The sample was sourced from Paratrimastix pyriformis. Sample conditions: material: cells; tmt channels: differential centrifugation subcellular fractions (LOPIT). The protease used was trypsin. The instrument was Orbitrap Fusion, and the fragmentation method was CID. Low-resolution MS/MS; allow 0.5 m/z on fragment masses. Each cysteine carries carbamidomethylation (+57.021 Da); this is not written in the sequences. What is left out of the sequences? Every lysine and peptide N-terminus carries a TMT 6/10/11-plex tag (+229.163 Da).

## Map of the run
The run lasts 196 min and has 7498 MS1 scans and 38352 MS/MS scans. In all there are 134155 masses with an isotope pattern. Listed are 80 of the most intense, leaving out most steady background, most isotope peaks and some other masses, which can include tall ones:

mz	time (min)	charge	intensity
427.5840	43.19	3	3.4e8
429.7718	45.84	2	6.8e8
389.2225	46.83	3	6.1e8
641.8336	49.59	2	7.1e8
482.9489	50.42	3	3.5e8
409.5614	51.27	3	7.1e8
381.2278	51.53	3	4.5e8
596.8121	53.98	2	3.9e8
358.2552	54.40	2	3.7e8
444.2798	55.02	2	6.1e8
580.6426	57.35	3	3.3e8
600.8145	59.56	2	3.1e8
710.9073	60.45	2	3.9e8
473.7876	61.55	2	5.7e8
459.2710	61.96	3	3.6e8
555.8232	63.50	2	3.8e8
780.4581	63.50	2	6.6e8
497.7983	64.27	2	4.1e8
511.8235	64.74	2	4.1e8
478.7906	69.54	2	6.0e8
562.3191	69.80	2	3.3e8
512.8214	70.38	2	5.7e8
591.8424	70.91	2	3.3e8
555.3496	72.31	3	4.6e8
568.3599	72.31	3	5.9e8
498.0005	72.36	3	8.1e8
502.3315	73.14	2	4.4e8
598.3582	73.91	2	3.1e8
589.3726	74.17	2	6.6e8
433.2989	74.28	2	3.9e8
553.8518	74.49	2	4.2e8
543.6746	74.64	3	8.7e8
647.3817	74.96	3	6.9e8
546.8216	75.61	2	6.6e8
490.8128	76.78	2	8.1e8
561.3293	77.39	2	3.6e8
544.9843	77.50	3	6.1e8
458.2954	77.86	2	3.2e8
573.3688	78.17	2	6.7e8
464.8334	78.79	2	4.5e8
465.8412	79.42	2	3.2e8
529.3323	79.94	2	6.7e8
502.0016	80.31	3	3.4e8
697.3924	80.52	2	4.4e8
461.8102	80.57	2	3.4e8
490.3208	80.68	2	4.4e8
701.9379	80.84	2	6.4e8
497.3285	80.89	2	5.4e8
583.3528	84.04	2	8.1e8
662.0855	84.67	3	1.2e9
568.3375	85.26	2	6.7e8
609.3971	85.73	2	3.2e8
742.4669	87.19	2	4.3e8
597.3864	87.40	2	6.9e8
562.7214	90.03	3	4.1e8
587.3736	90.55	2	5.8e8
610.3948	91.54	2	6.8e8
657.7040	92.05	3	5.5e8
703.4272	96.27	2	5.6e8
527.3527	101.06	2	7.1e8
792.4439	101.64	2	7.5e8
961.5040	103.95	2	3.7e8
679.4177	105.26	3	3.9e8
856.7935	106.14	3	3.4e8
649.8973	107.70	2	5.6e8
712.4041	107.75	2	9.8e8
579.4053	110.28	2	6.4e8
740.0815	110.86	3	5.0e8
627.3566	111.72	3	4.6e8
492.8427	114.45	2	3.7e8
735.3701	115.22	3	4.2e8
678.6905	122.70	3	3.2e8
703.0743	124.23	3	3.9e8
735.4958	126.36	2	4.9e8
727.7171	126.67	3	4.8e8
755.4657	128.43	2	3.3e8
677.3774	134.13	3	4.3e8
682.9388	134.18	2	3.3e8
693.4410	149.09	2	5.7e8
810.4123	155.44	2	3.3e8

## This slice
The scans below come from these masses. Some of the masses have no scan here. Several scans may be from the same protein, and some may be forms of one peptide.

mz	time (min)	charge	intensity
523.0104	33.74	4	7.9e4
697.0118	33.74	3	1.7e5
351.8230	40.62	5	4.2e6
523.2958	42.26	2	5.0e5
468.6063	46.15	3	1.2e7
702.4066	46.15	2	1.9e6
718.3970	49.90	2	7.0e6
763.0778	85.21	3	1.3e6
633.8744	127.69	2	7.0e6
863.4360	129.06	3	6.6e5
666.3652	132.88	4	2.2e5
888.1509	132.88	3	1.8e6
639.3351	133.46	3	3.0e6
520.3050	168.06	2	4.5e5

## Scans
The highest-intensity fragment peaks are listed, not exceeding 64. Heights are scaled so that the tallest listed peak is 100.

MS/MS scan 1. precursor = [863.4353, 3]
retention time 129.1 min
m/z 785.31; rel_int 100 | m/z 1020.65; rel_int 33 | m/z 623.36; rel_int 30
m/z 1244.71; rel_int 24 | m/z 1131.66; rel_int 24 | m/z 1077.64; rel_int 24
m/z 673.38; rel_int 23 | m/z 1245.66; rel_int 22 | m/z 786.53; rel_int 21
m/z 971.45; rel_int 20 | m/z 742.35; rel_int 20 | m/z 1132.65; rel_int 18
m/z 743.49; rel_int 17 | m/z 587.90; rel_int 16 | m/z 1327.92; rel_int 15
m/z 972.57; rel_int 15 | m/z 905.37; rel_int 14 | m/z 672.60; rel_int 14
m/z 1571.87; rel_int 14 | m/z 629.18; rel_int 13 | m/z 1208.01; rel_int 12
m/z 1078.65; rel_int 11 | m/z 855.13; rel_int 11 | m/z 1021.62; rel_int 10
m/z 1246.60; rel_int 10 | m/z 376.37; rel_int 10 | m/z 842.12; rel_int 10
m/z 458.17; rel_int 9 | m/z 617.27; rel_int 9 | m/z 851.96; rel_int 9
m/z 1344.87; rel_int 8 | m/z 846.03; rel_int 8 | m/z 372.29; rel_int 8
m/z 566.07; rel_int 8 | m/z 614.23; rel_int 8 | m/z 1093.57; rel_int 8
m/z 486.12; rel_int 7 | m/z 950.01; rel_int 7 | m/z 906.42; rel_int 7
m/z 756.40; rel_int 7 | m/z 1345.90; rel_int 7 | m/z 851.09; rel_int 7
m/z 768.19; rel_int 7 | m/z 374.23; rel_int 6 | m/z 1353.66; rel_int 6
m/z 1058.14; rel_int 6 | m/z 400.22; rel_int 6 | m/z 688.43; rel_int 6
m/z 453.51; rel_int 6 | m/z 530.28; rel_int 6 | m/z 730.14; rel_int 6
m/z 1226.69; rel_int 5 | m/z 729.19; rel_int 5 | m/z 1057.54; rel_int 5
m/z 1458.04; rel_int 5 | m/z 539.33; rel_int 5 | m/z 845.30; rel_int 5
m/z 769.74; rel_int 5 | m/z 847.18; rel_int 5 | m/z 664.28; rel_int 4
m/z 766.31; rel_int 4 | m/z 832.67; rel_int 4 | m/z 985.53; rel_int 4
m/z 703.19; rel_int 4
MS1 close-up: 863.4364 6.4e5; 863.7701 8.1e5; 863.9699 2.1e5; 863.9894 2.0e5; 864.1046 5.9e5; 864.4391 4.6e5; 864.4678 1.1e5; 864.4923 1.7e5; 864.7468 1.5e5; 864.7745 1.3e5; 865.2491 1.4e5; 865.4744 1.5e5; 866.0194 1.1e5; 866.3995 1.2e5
Fragment matches:
617.27,y5
688.43,y6
785.31,y7
971.45,y8
1131.66,y9
1244.71,y10
672.60,y11(2+)
756.40,y13(2+)
530.28,b3
629.18,b4
742.35,b5
905.37,b6
1020.65,b7
1077.64,b8
587.90,b9(2+)
1344.87,b11
1208.01,b20(2+)
374.23,a2
906.42,b6 isotope
972.57,y8 isotope
1021.62,b7 isotope
1078.65,b8 isotope
1132.65,y9 isotope
1345.90,b11 isotope
Peptide candidates:
- DGQVLYDGPAVLCWPAGTFHR (confidence 0.99)
Protein: Uncharacterized protein (PAPYR_9314, A0ABQ8U8M2)

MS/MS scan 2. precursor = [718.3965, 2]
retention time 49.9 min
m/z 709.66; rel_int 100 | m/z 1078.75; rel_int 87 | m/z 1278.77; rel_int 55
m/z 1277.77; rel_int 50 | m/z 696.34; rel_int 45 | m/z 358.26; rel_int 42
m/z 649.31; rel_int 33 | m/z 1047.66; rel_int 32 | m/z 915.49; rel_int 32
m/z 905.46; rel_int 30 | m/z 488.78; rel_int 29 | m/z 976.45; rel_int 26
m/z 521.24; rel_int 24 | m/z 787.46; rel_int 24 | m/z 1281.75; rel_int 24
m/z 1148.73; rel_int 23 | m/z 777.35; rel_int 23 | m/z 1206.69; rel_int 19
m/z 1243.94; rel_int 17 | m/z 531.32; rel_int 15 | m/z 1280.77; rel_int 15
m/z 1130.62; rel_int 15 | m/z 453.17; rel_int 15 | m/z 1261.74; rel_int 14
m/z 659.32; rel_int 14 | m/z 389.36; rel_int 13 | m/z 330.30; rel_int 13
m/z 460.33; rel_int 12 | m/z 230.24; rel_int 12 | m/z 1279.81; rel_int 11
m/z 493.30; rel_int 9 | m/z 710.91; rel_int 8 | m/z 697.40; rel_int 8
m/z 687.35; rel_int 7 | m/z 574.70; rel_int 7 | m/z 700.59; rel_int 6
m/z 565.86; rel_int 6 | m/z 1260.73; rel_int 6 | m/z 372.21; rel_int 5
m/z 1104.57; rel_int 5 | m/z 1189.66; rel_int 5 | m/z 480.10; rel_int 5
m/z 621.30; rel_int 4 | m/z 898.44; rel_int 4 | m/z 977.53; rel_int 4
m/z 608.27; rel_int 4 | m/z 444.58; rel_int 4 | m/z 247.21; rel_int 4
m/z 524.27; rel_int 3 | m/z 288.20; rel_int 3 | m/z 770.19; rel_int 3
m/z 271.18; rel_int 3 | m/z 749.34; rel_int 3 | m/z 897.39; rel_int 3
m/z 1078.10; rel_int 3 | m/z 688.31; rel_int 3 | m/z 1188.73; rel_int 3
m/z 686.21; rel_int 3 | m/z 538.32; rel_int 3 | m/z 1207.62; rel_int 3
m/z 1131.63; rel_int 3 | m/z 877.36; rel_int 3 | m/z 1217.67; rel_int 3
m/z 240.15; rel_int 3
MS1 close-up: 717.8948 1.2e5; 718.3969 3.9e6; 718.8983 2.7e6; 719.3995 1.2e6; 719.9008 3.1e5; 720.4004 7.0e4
Fragment matches:
288.20,y2
389.36,y3
460.33,y4
531.32,y5
659.32,y6
787.46,y7
915.49,y8
1078.75,y9
358.26,b1
521.24,b2
649.31,b3
777.35,b4
905.46,b5
976.45,b6
1047.66,b7
1261.74,b9
271.18,y2-NH3
372.21,y3-NH3
897.39,y8-H2O
898.44,y8-NH3
1130.62,b8-H2O
493.30,a2
621.30,a3
749.34,a4
330.30,a1 or y6(2+)
709.66,p-H2O(2+)
977.53,b6 isotope
Peptide candidates:
- QYQQQAATIR (confidence 0.99)
Protein: SPFH domain/band 7 family protein (PAPYR_5091, A0ABQ8UII3)

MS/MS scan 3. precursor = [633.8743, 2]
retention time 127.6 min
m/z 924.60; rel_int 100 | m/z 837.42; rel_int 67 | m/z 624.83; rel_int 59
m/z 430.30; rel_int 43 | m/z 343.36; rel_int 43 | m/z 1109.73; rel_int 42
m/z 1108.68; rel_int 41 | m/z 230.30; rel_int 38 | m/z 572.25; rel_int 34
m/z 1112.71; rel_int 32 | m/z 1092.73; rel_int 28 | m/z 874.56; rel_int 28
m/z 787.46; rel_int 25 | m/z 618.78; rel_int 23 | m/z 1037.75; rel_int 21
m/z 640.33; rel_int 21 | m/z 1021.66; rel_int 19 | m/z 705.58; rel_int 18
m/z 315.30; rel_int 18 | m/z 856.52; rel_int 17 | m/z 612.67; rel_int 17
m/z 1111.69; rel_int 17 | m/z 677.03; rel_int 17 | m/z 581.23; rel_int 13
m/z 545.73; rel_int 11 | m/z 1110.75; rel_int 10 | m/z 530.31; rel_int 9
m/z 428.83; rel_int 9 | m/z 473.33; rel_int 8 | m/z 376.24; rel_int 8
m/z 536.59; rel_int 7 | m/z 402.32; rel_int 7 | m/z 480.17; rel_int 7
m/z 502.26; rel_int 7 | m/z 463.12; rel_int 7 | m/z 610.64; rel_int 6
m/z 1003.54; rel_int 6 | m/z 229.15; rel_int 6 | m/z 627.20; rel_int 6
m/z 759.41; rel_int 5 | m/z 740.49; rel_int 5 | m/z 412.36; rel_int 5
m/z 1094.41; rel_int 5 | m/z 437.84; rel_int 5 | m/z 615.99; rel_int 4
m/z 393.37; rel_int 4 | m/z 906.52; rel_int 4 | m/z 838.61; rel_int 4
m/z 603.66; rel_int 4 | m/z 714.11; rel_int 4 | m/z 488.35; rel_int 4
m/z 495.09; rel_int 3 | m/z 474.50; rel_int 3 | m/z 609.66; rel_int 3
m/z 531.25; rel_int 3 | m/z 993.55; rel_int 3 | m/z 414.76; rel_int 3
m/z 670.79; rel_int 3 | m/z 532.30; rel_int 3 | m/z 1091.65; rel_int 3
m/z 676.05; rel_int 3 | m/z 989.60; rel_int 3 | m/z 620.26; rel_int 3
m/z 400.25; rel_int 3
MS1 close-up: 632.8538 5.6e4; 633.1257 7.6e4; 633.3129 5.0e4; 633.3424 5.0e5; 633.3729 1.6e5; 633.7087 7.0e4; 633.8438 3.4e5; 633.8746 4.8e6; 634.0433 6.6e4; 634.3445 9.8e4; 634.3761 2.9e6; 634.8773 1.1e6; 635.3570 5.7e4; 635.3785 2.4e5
Fragment matches:
393.37,y3
480.17,y4
740.49,y6
837.42,y7
924.60,y8
343.36,b1
430.30,b2
640.33,b4
787.46,b5
874.56,b6
1021.66,b7
1092.73,b8
229.15,y2-NH3
376.24,y3-NH3
906.52,y8-H2O
412.36,b2-H2O
856.52,b6-H2O
1003.54,b7-H2O
315.30,a1
402.32,a2
624.83,p-H2O(2+)
838.61,y7 isotope
Peptide candidates:
- LSPLFSFAR (confidence 0.99)
Protein: Uncharacterized protein (PAPYR_10625, A0ABQ8UBA2)

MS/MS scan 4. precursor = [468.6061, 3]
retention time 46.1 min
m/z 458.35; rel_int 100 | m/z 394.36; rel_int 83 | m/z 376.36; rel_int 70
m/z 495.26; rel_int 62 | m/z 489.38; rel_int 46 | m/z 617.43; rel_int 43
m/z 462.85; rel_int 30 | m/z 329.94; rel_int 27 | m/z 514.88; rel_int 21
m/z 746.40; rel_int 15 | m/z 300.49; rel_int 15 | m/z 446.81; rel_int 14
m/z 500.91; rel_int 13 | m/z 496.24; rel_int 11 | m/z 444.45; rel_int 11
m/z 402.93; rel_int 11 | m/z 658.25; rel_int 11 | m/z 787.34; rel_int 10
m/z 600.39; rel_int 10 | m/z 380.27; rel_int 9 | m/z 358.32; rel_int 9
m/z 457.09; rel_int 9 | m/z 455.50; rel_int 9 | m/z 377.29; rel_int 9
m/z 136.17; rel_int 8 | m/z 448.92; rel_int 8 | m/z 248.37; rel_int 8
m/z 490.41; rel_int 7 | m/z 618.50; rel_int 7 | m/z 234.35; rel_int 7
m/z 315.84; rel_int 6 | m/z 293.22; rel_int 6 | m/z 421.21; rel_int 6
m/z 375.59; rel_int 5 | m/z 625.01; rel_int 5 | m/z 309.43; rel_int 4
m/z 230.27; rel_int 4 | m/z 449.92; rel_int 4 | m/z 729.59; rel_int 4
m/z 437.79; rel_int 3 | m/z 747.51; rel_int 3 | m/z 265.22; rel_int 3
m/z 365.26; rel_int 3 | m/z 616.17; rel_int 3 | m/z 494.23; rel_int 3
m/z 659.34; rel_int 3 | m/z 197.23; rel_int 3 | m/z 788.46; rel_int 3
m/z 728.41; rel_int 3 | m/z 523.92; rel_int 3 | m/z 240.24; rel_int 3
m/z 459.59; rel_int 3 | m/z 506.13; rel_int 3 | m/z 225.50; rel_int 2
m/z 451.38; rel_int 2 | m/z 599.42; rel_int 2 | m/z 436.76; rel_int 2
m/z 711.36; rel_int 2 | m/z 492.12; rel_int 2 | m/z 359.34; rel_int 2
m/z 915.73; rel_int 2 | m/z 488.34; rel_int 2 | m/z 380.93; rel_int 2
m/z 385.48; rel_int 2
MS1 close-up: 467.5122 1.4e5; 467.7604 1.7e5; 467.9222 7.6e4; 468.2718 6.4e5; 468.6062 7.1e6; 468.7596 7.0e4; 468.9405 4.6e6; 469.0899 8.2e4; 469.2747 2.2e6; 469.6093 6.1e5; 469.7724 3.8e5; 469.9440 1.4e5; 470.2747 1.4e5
Fragment matches:
376.36,y1
489.38,y2
617.43,y3
746.40,y4
455.50,y5(2+)
523.92,y6(2+)
358.32,b1
495.26,b2
658.25,b3
329.94,b3(2+)
787.34,b4
394.36,b4(2+)
458.35,b5(2+)
599.42,y3-H2O
600.39,y3-NH3
728.41,y4-H2O
514.88,b6(2+) or y6-H2O(2+)
462.85,p-H2O(3+)
136.17,Y immonium
359.34,b1 isotope
377.29,y1 isotope
490.41,y2 isotope
496.24,b2 isotope
618.50,y3 isotope
659.34,b3 isotope
747.51,y4 isotope
788.46,b4 isotope
Peptide candidates:
- QHYEQIK (confidence 0.99)
Protein: Glucose-6-phosphate isomerase (GPI, A0SNW8)

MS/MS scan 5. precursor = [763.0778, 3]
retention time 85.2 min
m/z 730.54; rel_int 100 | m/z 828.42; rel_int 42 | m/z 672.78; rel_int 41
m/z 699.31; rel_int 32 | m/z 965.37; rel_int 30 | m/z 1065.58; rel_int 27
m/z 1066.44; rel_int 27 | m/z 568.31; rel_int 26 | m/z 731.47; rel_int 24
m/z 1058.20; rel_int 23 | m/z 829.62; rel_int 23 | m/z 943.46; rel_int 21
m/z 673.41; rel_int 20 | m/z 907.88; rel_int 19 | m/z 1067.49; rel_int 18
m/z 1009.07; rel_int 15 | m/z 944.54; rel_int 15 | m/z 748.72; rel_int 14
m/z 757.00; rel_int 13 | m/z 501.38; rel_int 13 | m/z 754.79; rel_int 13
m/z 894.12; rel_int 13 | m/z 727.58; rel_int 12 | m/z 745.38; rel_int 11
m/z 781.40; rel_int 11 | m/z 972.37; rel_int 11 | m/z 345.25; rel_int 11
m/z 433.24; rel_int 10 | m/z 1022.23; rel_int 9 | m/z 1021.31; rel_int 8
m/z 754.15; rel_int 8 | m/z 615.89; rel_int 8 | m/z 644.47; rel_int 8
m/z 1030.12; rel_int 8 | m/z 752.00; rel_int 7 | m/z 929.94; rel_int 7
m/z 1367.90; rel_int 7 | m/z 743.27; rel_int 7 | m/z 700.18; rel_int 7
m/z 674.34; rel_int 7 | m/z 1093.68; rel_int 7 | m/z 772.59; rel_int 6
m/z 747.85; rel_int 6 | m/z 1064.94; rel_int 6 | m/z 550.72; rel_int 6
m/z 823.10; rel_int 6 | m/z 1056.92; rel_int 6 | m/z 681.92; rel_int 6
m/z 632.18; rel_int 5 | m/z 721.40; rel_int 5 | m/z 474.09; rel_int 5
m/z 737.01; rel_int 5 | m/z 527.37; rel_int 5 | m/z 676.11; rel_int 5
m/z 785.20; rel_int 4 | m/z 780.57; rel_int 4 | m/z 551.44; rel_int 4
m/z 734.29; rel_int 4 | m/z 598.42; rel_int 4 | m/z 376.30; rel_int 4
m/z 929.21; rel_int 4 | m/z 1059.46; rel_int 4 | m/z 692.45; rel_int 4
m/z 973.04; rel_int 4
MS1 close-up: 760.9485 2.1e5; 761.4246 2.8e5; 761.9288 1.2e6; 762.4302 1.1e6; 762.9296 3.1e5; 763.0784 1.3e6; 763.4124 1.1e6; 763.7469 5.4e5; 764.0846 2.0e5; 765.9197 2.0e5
Fragment matches:
501.38,y5
727.58,y7
828.42,y8
943.46,y9
907.88,y15(2+)
972.37,y16(2+)
345.25,b1
474.09,b2
644.47,b4
743.27,b5
672.78,b8(2+)
730.54,b9(2+)
781.40,b10(2+)
894.12,b12(2+)
965.37,b14(2+)
721.40,b9-H2O(2+)
944.54,y9 isotope
Peptide candidates:
- DEGLVKEDDTPEAAIAR (confidence 0.99)
Protein: Glycosyltransferase (PAPYR_1379, A0ABQ8USS6)

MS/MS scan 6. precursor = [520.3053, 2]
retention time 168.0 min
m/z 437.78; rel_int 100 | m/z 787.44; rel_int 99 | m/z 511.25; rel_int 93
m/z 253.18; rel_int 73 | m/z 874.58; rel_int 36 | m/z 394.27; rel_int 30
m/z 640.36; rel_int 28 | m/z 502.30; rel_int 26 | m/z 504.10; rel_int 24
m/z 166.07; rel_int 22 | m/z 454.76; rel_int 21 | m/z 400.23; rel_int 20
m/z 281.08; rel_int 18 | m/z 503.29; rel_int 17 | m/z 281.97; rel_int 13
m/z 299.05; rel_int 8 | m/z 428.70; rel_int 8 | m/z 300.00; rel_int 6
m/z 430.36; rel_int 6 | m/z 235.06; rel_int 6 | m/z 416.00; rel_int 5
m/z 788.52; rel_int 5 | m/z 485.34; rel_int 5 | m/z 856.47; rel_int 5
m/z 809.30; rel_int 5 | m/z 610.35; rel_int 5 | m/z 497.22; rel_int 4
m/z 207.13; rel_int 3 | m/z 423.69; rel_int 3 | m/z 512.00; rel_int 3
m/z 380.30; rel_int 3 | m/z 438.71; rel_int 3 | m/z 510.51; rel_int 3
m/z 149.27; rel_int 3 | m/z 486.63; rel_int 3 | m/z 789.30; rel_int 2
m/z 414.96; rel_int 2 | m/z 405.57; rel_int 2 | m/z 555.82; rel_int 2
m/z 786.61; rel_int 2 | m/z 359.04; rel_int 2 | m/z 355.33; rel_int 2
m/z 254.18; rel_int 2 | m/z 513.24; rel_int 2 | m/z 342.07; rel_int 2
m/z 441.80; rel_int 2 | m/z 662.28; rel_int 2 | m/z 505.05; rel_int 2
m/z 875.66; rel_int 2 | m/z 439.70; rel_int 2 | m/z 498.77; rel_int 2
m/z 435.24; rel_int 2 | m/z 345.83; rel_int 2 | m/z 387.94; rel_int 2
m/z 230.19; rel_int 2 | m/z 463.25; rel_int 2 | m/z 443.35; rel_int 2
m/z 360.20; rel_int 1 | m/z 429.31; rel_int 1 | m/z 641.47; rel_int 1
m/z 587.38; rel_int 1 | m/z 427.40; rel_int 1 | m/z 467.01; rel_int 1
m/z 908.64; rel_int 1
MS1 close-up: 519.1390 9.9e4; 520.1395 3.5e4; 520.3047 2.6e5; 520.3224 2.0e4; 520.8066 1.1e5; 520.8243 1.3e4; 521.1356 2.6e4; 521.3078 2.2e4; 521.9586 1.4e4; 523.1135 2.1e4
Compared with scan 3, this peptide measures about 227.14 Da lighter. Shared peaks include that scan's b2, b4, b5 and b6. Shifted by that mass: scan 3's y3 to 166.07 (y1 here), y4 to 253.18 (y2 here), y7 to 610.35 (y5 here).
Fragment matches:
166.07,y1
253.18,y2
400.23,y3
610.35,y5
430.36,b2
640.36,b4
787.44,b5
874.58,b6
235.06,y2-H2O
856.47,b6-H2O
511.25,p-H2O(2+)
641.47,b4 isotope
788.52,b5 isotope
875.66,b6 isotope
Peptide candidates:
- LSPLFSF (confidence 0.98)
Protein: Uncharacterized protein (PAPYR_10625, A0ABQ8UBA2)

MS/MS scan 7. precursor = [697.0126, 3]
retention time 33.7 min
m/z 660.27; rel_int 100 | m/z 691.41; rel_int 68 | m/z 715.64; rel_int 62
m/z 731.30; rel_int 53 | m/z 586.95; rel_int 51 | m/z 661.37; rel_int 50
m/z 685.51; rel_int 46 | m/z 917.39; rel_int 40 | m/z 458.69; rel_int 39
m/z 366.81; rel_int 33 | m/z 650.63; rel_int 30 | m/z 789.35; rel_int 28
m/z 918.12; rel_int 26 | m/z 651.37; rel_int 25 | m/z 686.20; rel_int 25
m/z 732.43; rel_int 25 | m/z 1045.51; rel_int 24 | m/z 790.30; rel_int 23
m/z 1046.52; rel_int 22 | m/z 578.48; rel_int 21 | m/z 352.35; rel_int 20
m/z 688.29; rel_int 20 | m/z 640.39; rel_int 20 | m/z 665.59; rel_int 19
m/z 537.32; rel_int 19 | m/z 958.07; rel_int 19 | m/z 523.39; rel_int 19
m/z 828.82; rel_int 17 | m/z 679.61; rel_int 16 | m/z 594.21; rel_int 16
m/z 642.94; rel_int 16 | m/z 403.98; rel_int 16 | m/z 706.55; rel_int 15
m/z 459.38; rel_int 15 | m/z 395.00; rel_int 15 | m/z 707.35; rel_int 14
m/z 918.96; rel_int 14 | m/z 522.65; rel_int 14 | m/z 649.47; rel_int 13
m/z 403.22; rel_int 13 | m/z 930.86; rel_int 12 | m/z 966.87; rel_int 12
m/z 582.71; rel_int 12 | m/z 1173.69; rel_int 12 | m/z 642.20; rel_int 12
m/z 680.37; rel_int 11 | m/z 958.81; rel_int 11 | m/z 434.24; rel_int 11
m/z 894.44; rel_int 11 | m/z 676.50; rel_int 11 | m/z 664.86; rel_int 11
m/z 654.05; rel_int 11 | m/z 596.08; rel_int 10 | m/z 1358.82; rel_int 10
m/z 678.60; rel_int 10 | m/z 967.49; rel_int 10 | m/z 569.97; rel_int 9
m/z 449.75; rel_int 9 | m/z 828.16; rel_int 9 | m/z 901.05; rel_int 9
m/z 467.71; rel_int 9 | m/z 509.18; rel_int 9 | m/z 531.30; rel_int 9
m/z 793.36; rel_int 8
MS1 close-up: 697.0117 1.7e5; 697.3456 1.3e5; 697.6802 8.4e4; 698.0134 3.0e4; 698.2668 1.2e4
Fragment matches:
434.24,y3
660.27,y5
789.35,y6
917.39,y7
1045.51,y8
523.39,y8(2+)
537.32,b3
731.30,b5
458.69,b7(2+)
586.95,b9(2+)
715.64,b11(2+)
958.07,b15(2+)
706.55,b11-H2O(2+)
661.37,y5 isotope
732.43,b5 isotope
Peptide candidates:
- HGLGHGQQQQEPEMQR (confidence 0.99)
Protein: SPFH domain/band 7 family protein (PAPYR_5091, A0ABQ8UII3)

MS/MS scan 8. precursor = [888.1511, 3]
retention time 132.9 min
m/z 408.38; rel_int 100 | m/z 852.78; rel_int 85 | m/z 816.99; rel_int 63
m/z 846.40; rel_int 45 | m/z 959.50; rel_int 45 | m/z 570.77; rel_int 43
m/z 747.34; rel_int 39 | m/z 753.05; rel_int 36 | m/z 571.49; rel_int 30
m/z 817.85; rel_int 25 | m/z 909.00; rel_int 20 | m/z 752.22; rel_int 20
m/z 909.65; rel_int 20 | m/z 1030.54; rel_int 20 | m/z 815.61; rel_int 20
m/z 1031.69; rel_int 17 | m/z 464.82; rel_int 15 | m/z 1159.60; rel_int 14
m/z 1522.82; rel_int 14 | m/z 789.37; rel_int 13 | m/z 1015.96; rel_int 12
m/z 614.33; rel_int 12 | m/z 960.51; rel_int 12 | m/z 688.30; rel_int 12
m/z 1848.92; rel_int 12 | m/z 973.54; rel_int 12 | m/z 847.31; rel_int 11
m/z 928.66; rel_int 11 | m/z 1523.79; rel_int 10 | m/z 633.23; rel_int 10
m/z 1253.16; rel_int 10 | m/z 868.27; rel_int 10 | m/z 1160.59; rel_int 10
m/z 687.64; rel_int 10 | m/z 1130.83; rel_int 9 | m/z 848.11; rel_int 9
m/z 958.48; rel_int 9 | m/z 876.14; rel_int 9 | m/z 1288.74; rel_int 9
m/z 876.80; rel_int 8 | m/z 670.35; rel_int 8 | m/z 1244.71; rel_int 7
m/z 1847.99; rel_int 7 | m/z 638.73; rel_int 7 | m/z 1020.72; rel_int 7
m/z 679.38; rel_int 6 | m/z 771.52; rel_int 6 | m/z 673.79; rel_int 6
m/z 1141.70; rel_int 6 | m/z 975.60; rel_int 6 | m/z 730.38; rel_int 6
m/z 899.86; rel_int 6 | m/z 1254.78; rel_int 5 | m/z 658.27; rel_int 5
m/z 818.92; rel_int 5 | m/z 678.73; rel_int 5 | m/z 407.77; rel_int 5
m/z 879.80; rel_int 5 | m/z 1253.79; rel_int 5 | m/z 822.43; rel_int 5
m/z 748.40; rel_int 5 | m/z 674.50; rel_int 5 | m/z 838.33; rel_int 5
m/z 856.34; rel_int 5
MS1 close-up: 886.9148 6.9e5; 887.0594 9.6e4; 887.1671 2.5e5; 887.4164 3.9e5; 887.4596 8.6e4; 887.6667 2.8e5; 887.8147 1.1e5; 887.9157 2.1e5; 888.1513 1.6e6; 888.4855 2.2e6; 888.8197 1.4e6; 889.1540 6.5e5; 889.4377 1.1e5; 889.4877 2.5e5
Fragment matches:
633.23,y5
747.34,y6
846.40,y7
959.50,y8
1030.54,y9
1159.60,y10
1288.74,y11
1522.82,y13
868.27,y15(2+)
1847.99,y16
815.61,b3
408.38,b3(2+)
928.66,b4
464.82,b4(2+)
570.77,b6(2+)
614.33,b7(2+)
688.30,b8(2+)
752.22,b9(2+)
816.99,b10(2+)
852.78,b11(2+)
909.00,b12(2+)
958.48,b13(2+)
1015.96,b14(2+)
1130.83,b16(2+)
1244.71,b18(2+)
730.38,y6-NH3
748.40,y6 isotope
847.31,y7 isotope
960.51,y8 isotope
1160.59,y10 isotope
1523.79,y13 isotope
Peptide candidates:
- KIDLPDSFEEAIVNTEVER (confidence 0.99)
Protein: SPFH domain/band 7 family protein (PAPYR_5091, A0ABQ8UII3)

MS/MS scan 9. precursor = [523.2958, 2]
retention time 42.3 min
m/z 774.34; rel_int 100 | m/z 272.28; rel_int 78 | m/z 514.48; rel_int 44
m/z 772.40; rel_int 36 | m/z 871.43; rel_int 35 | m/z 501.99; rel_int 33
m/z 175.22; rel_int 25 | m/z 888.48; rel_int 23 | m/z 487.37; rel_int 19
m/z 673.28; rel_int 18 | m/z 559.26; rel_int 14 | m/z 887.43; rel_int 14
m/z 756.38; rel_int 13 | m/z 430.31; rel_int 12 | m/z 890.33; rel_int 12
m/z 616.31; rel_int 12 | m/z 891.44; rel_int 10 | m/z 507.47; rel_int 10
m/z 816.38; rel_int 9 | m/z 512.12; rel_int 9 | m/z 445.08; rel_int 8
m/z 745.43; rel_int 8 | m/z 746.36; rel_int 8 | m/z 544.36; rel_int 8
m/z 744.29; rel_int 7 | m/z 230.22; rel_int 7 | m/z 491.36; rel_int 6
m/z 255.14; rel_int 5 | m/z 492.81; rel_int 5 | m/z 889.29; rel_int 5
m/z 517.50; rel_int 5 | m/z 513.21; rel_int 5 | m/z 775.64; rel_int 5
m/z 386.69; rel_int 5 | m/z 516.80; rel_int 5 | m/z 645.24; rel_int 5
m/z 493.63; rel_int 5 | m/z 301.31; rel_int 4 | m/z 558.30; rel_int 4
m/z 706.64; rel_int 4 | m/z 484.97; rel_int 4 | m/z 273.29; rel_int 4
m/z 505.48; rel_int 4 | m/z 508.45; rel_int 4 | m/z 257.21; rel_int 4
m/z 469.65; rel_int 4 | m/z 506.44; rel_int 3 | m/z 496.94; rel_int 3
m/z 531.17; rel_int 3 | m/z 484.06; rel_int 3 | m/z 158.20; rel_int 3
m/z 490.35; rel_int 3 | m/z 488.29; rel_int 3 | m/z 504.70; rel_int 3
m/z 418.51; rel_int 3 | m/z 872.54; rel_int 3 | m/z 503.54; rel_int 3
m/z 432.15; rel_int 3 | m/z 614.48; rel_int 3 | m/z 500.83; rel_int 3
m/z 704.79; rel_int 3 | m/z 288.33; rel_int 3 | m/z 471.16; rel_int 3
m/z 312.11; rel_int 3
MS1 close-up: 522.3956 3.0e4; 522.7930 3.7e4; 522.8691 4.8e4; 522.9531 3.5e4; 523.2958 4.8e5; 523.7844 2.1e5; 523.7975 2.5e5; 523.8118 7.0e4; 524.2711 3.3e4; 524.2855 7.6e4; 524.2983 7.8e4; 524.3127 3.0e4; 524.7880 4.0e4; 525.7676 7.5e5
Fragment matches:
175.22,y1
487.37,y4
616.31,y5
745.43,y6
301.31,b1
430.31,b2
559.26,b3
673.28,b4
772.40,b5
871.43,b6
257.21,y2-NH3
514.48,p-H2O(2+)
488.29,y4 isotope
872.54,b6 isotope
Peptide candidates:
- AEENVVR (confidence 0.99)
Protein: SPFH domain/band 7 family protein (PAPYR_5091, A0ABQ8UII3)

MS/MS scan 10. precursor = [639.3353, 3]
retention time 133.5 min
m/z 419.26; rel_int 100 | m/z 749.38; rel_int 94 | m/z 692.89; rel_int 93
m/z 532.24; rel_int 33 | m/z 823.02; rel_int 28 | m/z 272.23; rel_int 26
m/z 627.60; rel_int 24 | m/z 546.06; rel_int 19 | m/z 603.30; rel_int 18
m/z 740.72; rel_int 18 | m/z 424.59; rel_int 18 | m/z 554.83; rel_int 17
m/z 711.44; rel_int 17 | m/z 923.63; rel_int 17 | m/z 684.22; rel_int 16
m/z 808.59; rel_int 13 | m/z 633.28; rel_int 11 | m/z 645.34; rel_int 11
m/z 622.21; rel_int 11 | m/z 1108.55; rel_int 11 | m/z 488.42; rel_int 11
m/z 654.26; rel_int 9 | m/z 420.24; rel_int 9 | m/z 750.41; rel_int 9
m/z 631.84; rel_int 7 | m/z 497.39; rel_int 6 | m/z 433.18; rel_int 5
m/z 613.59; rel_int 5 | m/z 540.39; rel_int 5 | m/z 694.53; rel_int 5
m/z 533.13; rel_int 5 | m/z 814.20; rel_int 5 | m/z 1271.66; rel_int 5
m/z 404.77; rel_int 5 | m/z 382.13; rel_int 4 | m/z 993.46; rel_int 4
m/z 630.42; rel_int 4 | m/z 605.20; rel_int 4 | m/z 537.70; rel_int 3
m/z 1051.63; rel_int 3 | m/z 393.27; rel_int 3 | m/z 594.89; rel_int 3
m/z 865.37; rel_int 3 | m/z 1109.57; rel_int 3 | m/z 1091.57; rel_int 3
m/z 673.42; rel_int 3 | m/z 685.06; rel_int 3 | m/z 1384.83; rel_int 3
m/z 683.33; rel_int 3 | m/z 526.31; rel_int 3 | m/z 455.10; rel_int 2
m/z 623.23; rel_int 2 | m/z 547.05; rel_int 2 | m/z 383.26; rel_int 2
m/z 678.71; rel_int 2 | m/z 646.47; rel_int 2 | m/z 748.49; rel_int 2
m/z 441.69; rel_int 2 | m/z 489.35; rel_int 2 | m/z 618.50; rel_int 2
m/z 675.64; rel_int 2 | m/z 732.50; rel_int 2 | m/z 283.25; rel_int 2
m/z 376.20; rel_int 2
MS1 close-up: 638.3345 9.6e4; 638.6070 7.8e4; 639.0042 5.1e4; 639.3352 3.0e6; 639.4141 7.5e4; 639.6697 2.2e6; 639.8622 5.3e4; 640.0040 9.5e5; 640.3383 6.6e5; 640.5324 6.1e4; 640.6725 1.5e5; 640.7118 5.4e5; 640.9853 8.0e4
Fragment matches:
272.23,y2
419.26,y3
532.24,y4
645.34,y5
923.63,y7
1051.63,y8
526.31,y8(2+)
603.30,y10(2+)
631.84,y11(2+)
393.27,b1
540.39,b2
654.26,b3
711.44,b4
865.37,b6
993.46,b7
497.39,b7(2+)
1271.66,b9
1384.83,b10
692.89,b10(2+)
749.38,b11(2+)
823.02,b12(2+)
488.42,b7-H2O(2+)
740.72,b11-H2O(2+)
546.06,b8-H2O(2+) or y9-H2O(2+)
554.83,y9(2+) or b8(2+)
627.60,b9-H2O(2+) or y5-H2O
808.59,y6 or b5
1108.55,b8 or y9
633.28,p-H2O(3+)
420.24,y3 isotope
533.13,y4 isotope
646.47,y5 isotope
Peptide candidates:
- YFNGPGQDYLLFPR (confidence 0.99)
Protein: SPFH domain/band 7 family protein (PAPYR_5091, A0ABQ8UII3)

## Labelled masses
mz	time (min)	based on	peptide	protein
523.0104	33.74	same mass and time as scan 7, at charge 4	HGLGHGQQQQEPEMQR	SPFH domain/band 7 family protein (A0ABQ8UII3)
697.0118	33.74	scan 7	HGLGHGQQQQEPEMQR	SPFH domain/band 7 family protein (A0ABQ8UII3)
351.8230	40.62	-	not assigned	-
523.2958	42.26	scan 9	AEENVVR	SPFH domain/band 7 family protein (A0ABQ8UII3)
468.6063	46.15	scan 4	QHYEQIK	GPI
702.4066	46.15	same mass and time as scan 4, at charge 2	QHYEQIK	GPI
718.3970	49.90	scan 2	QYQQQAATIR	SPFH domain/band 7 family protein (A0ABQ8UII3)
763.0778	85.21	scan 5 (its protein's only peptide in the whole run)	DEGLVKEDDTPEAAIAR	Glycosyltransferase (A0ABQ8USS6) (rests on one peptide)
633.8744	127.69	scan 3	LSPLFSFAR	Uncharacterized protein (A0ABQ8UBA2)
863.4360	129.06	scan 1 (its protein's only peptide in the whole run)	DGQVLYDGPAVLCWPAGTFHR	Uncharacterized protein (A0ABQ8U8M2) (rests on one peptide)
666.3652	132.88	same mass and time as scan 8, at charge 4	KIDLPDSFEEAIVNTEVER	SPFH domain/band 7 family protein (A0ABQ8UII3)
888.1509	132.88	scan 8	KIDLPDSFEEAIVNTEVER	SPFH domain/band 7 family protein (A0ABQ8UII3)
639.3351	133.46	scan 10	YFNGPGQDYLLFPR	SPFH domain/band 7 family protein (A0ABQ8UII3)
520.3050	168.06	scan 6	LSPLFSF	Uncharacterized protein (A0ABQ8UBA2)

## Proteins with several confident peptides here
- Scans 2, 7, 8, 9 and 10: 5 peptides of SPFH domain/band 7 family protein (PAPYR_5091, A0ABQ8UII3). These scans cover residues 11-26, 50-56, 485-498, 604-622 and 629-638 of its 729 residues.
- Scans 3 and 6: 2 peptides of Uncharacterized protein (PAPYR_10625, A0ABQ8UBA2). These scans cover residues 813-821 of its 919 residues.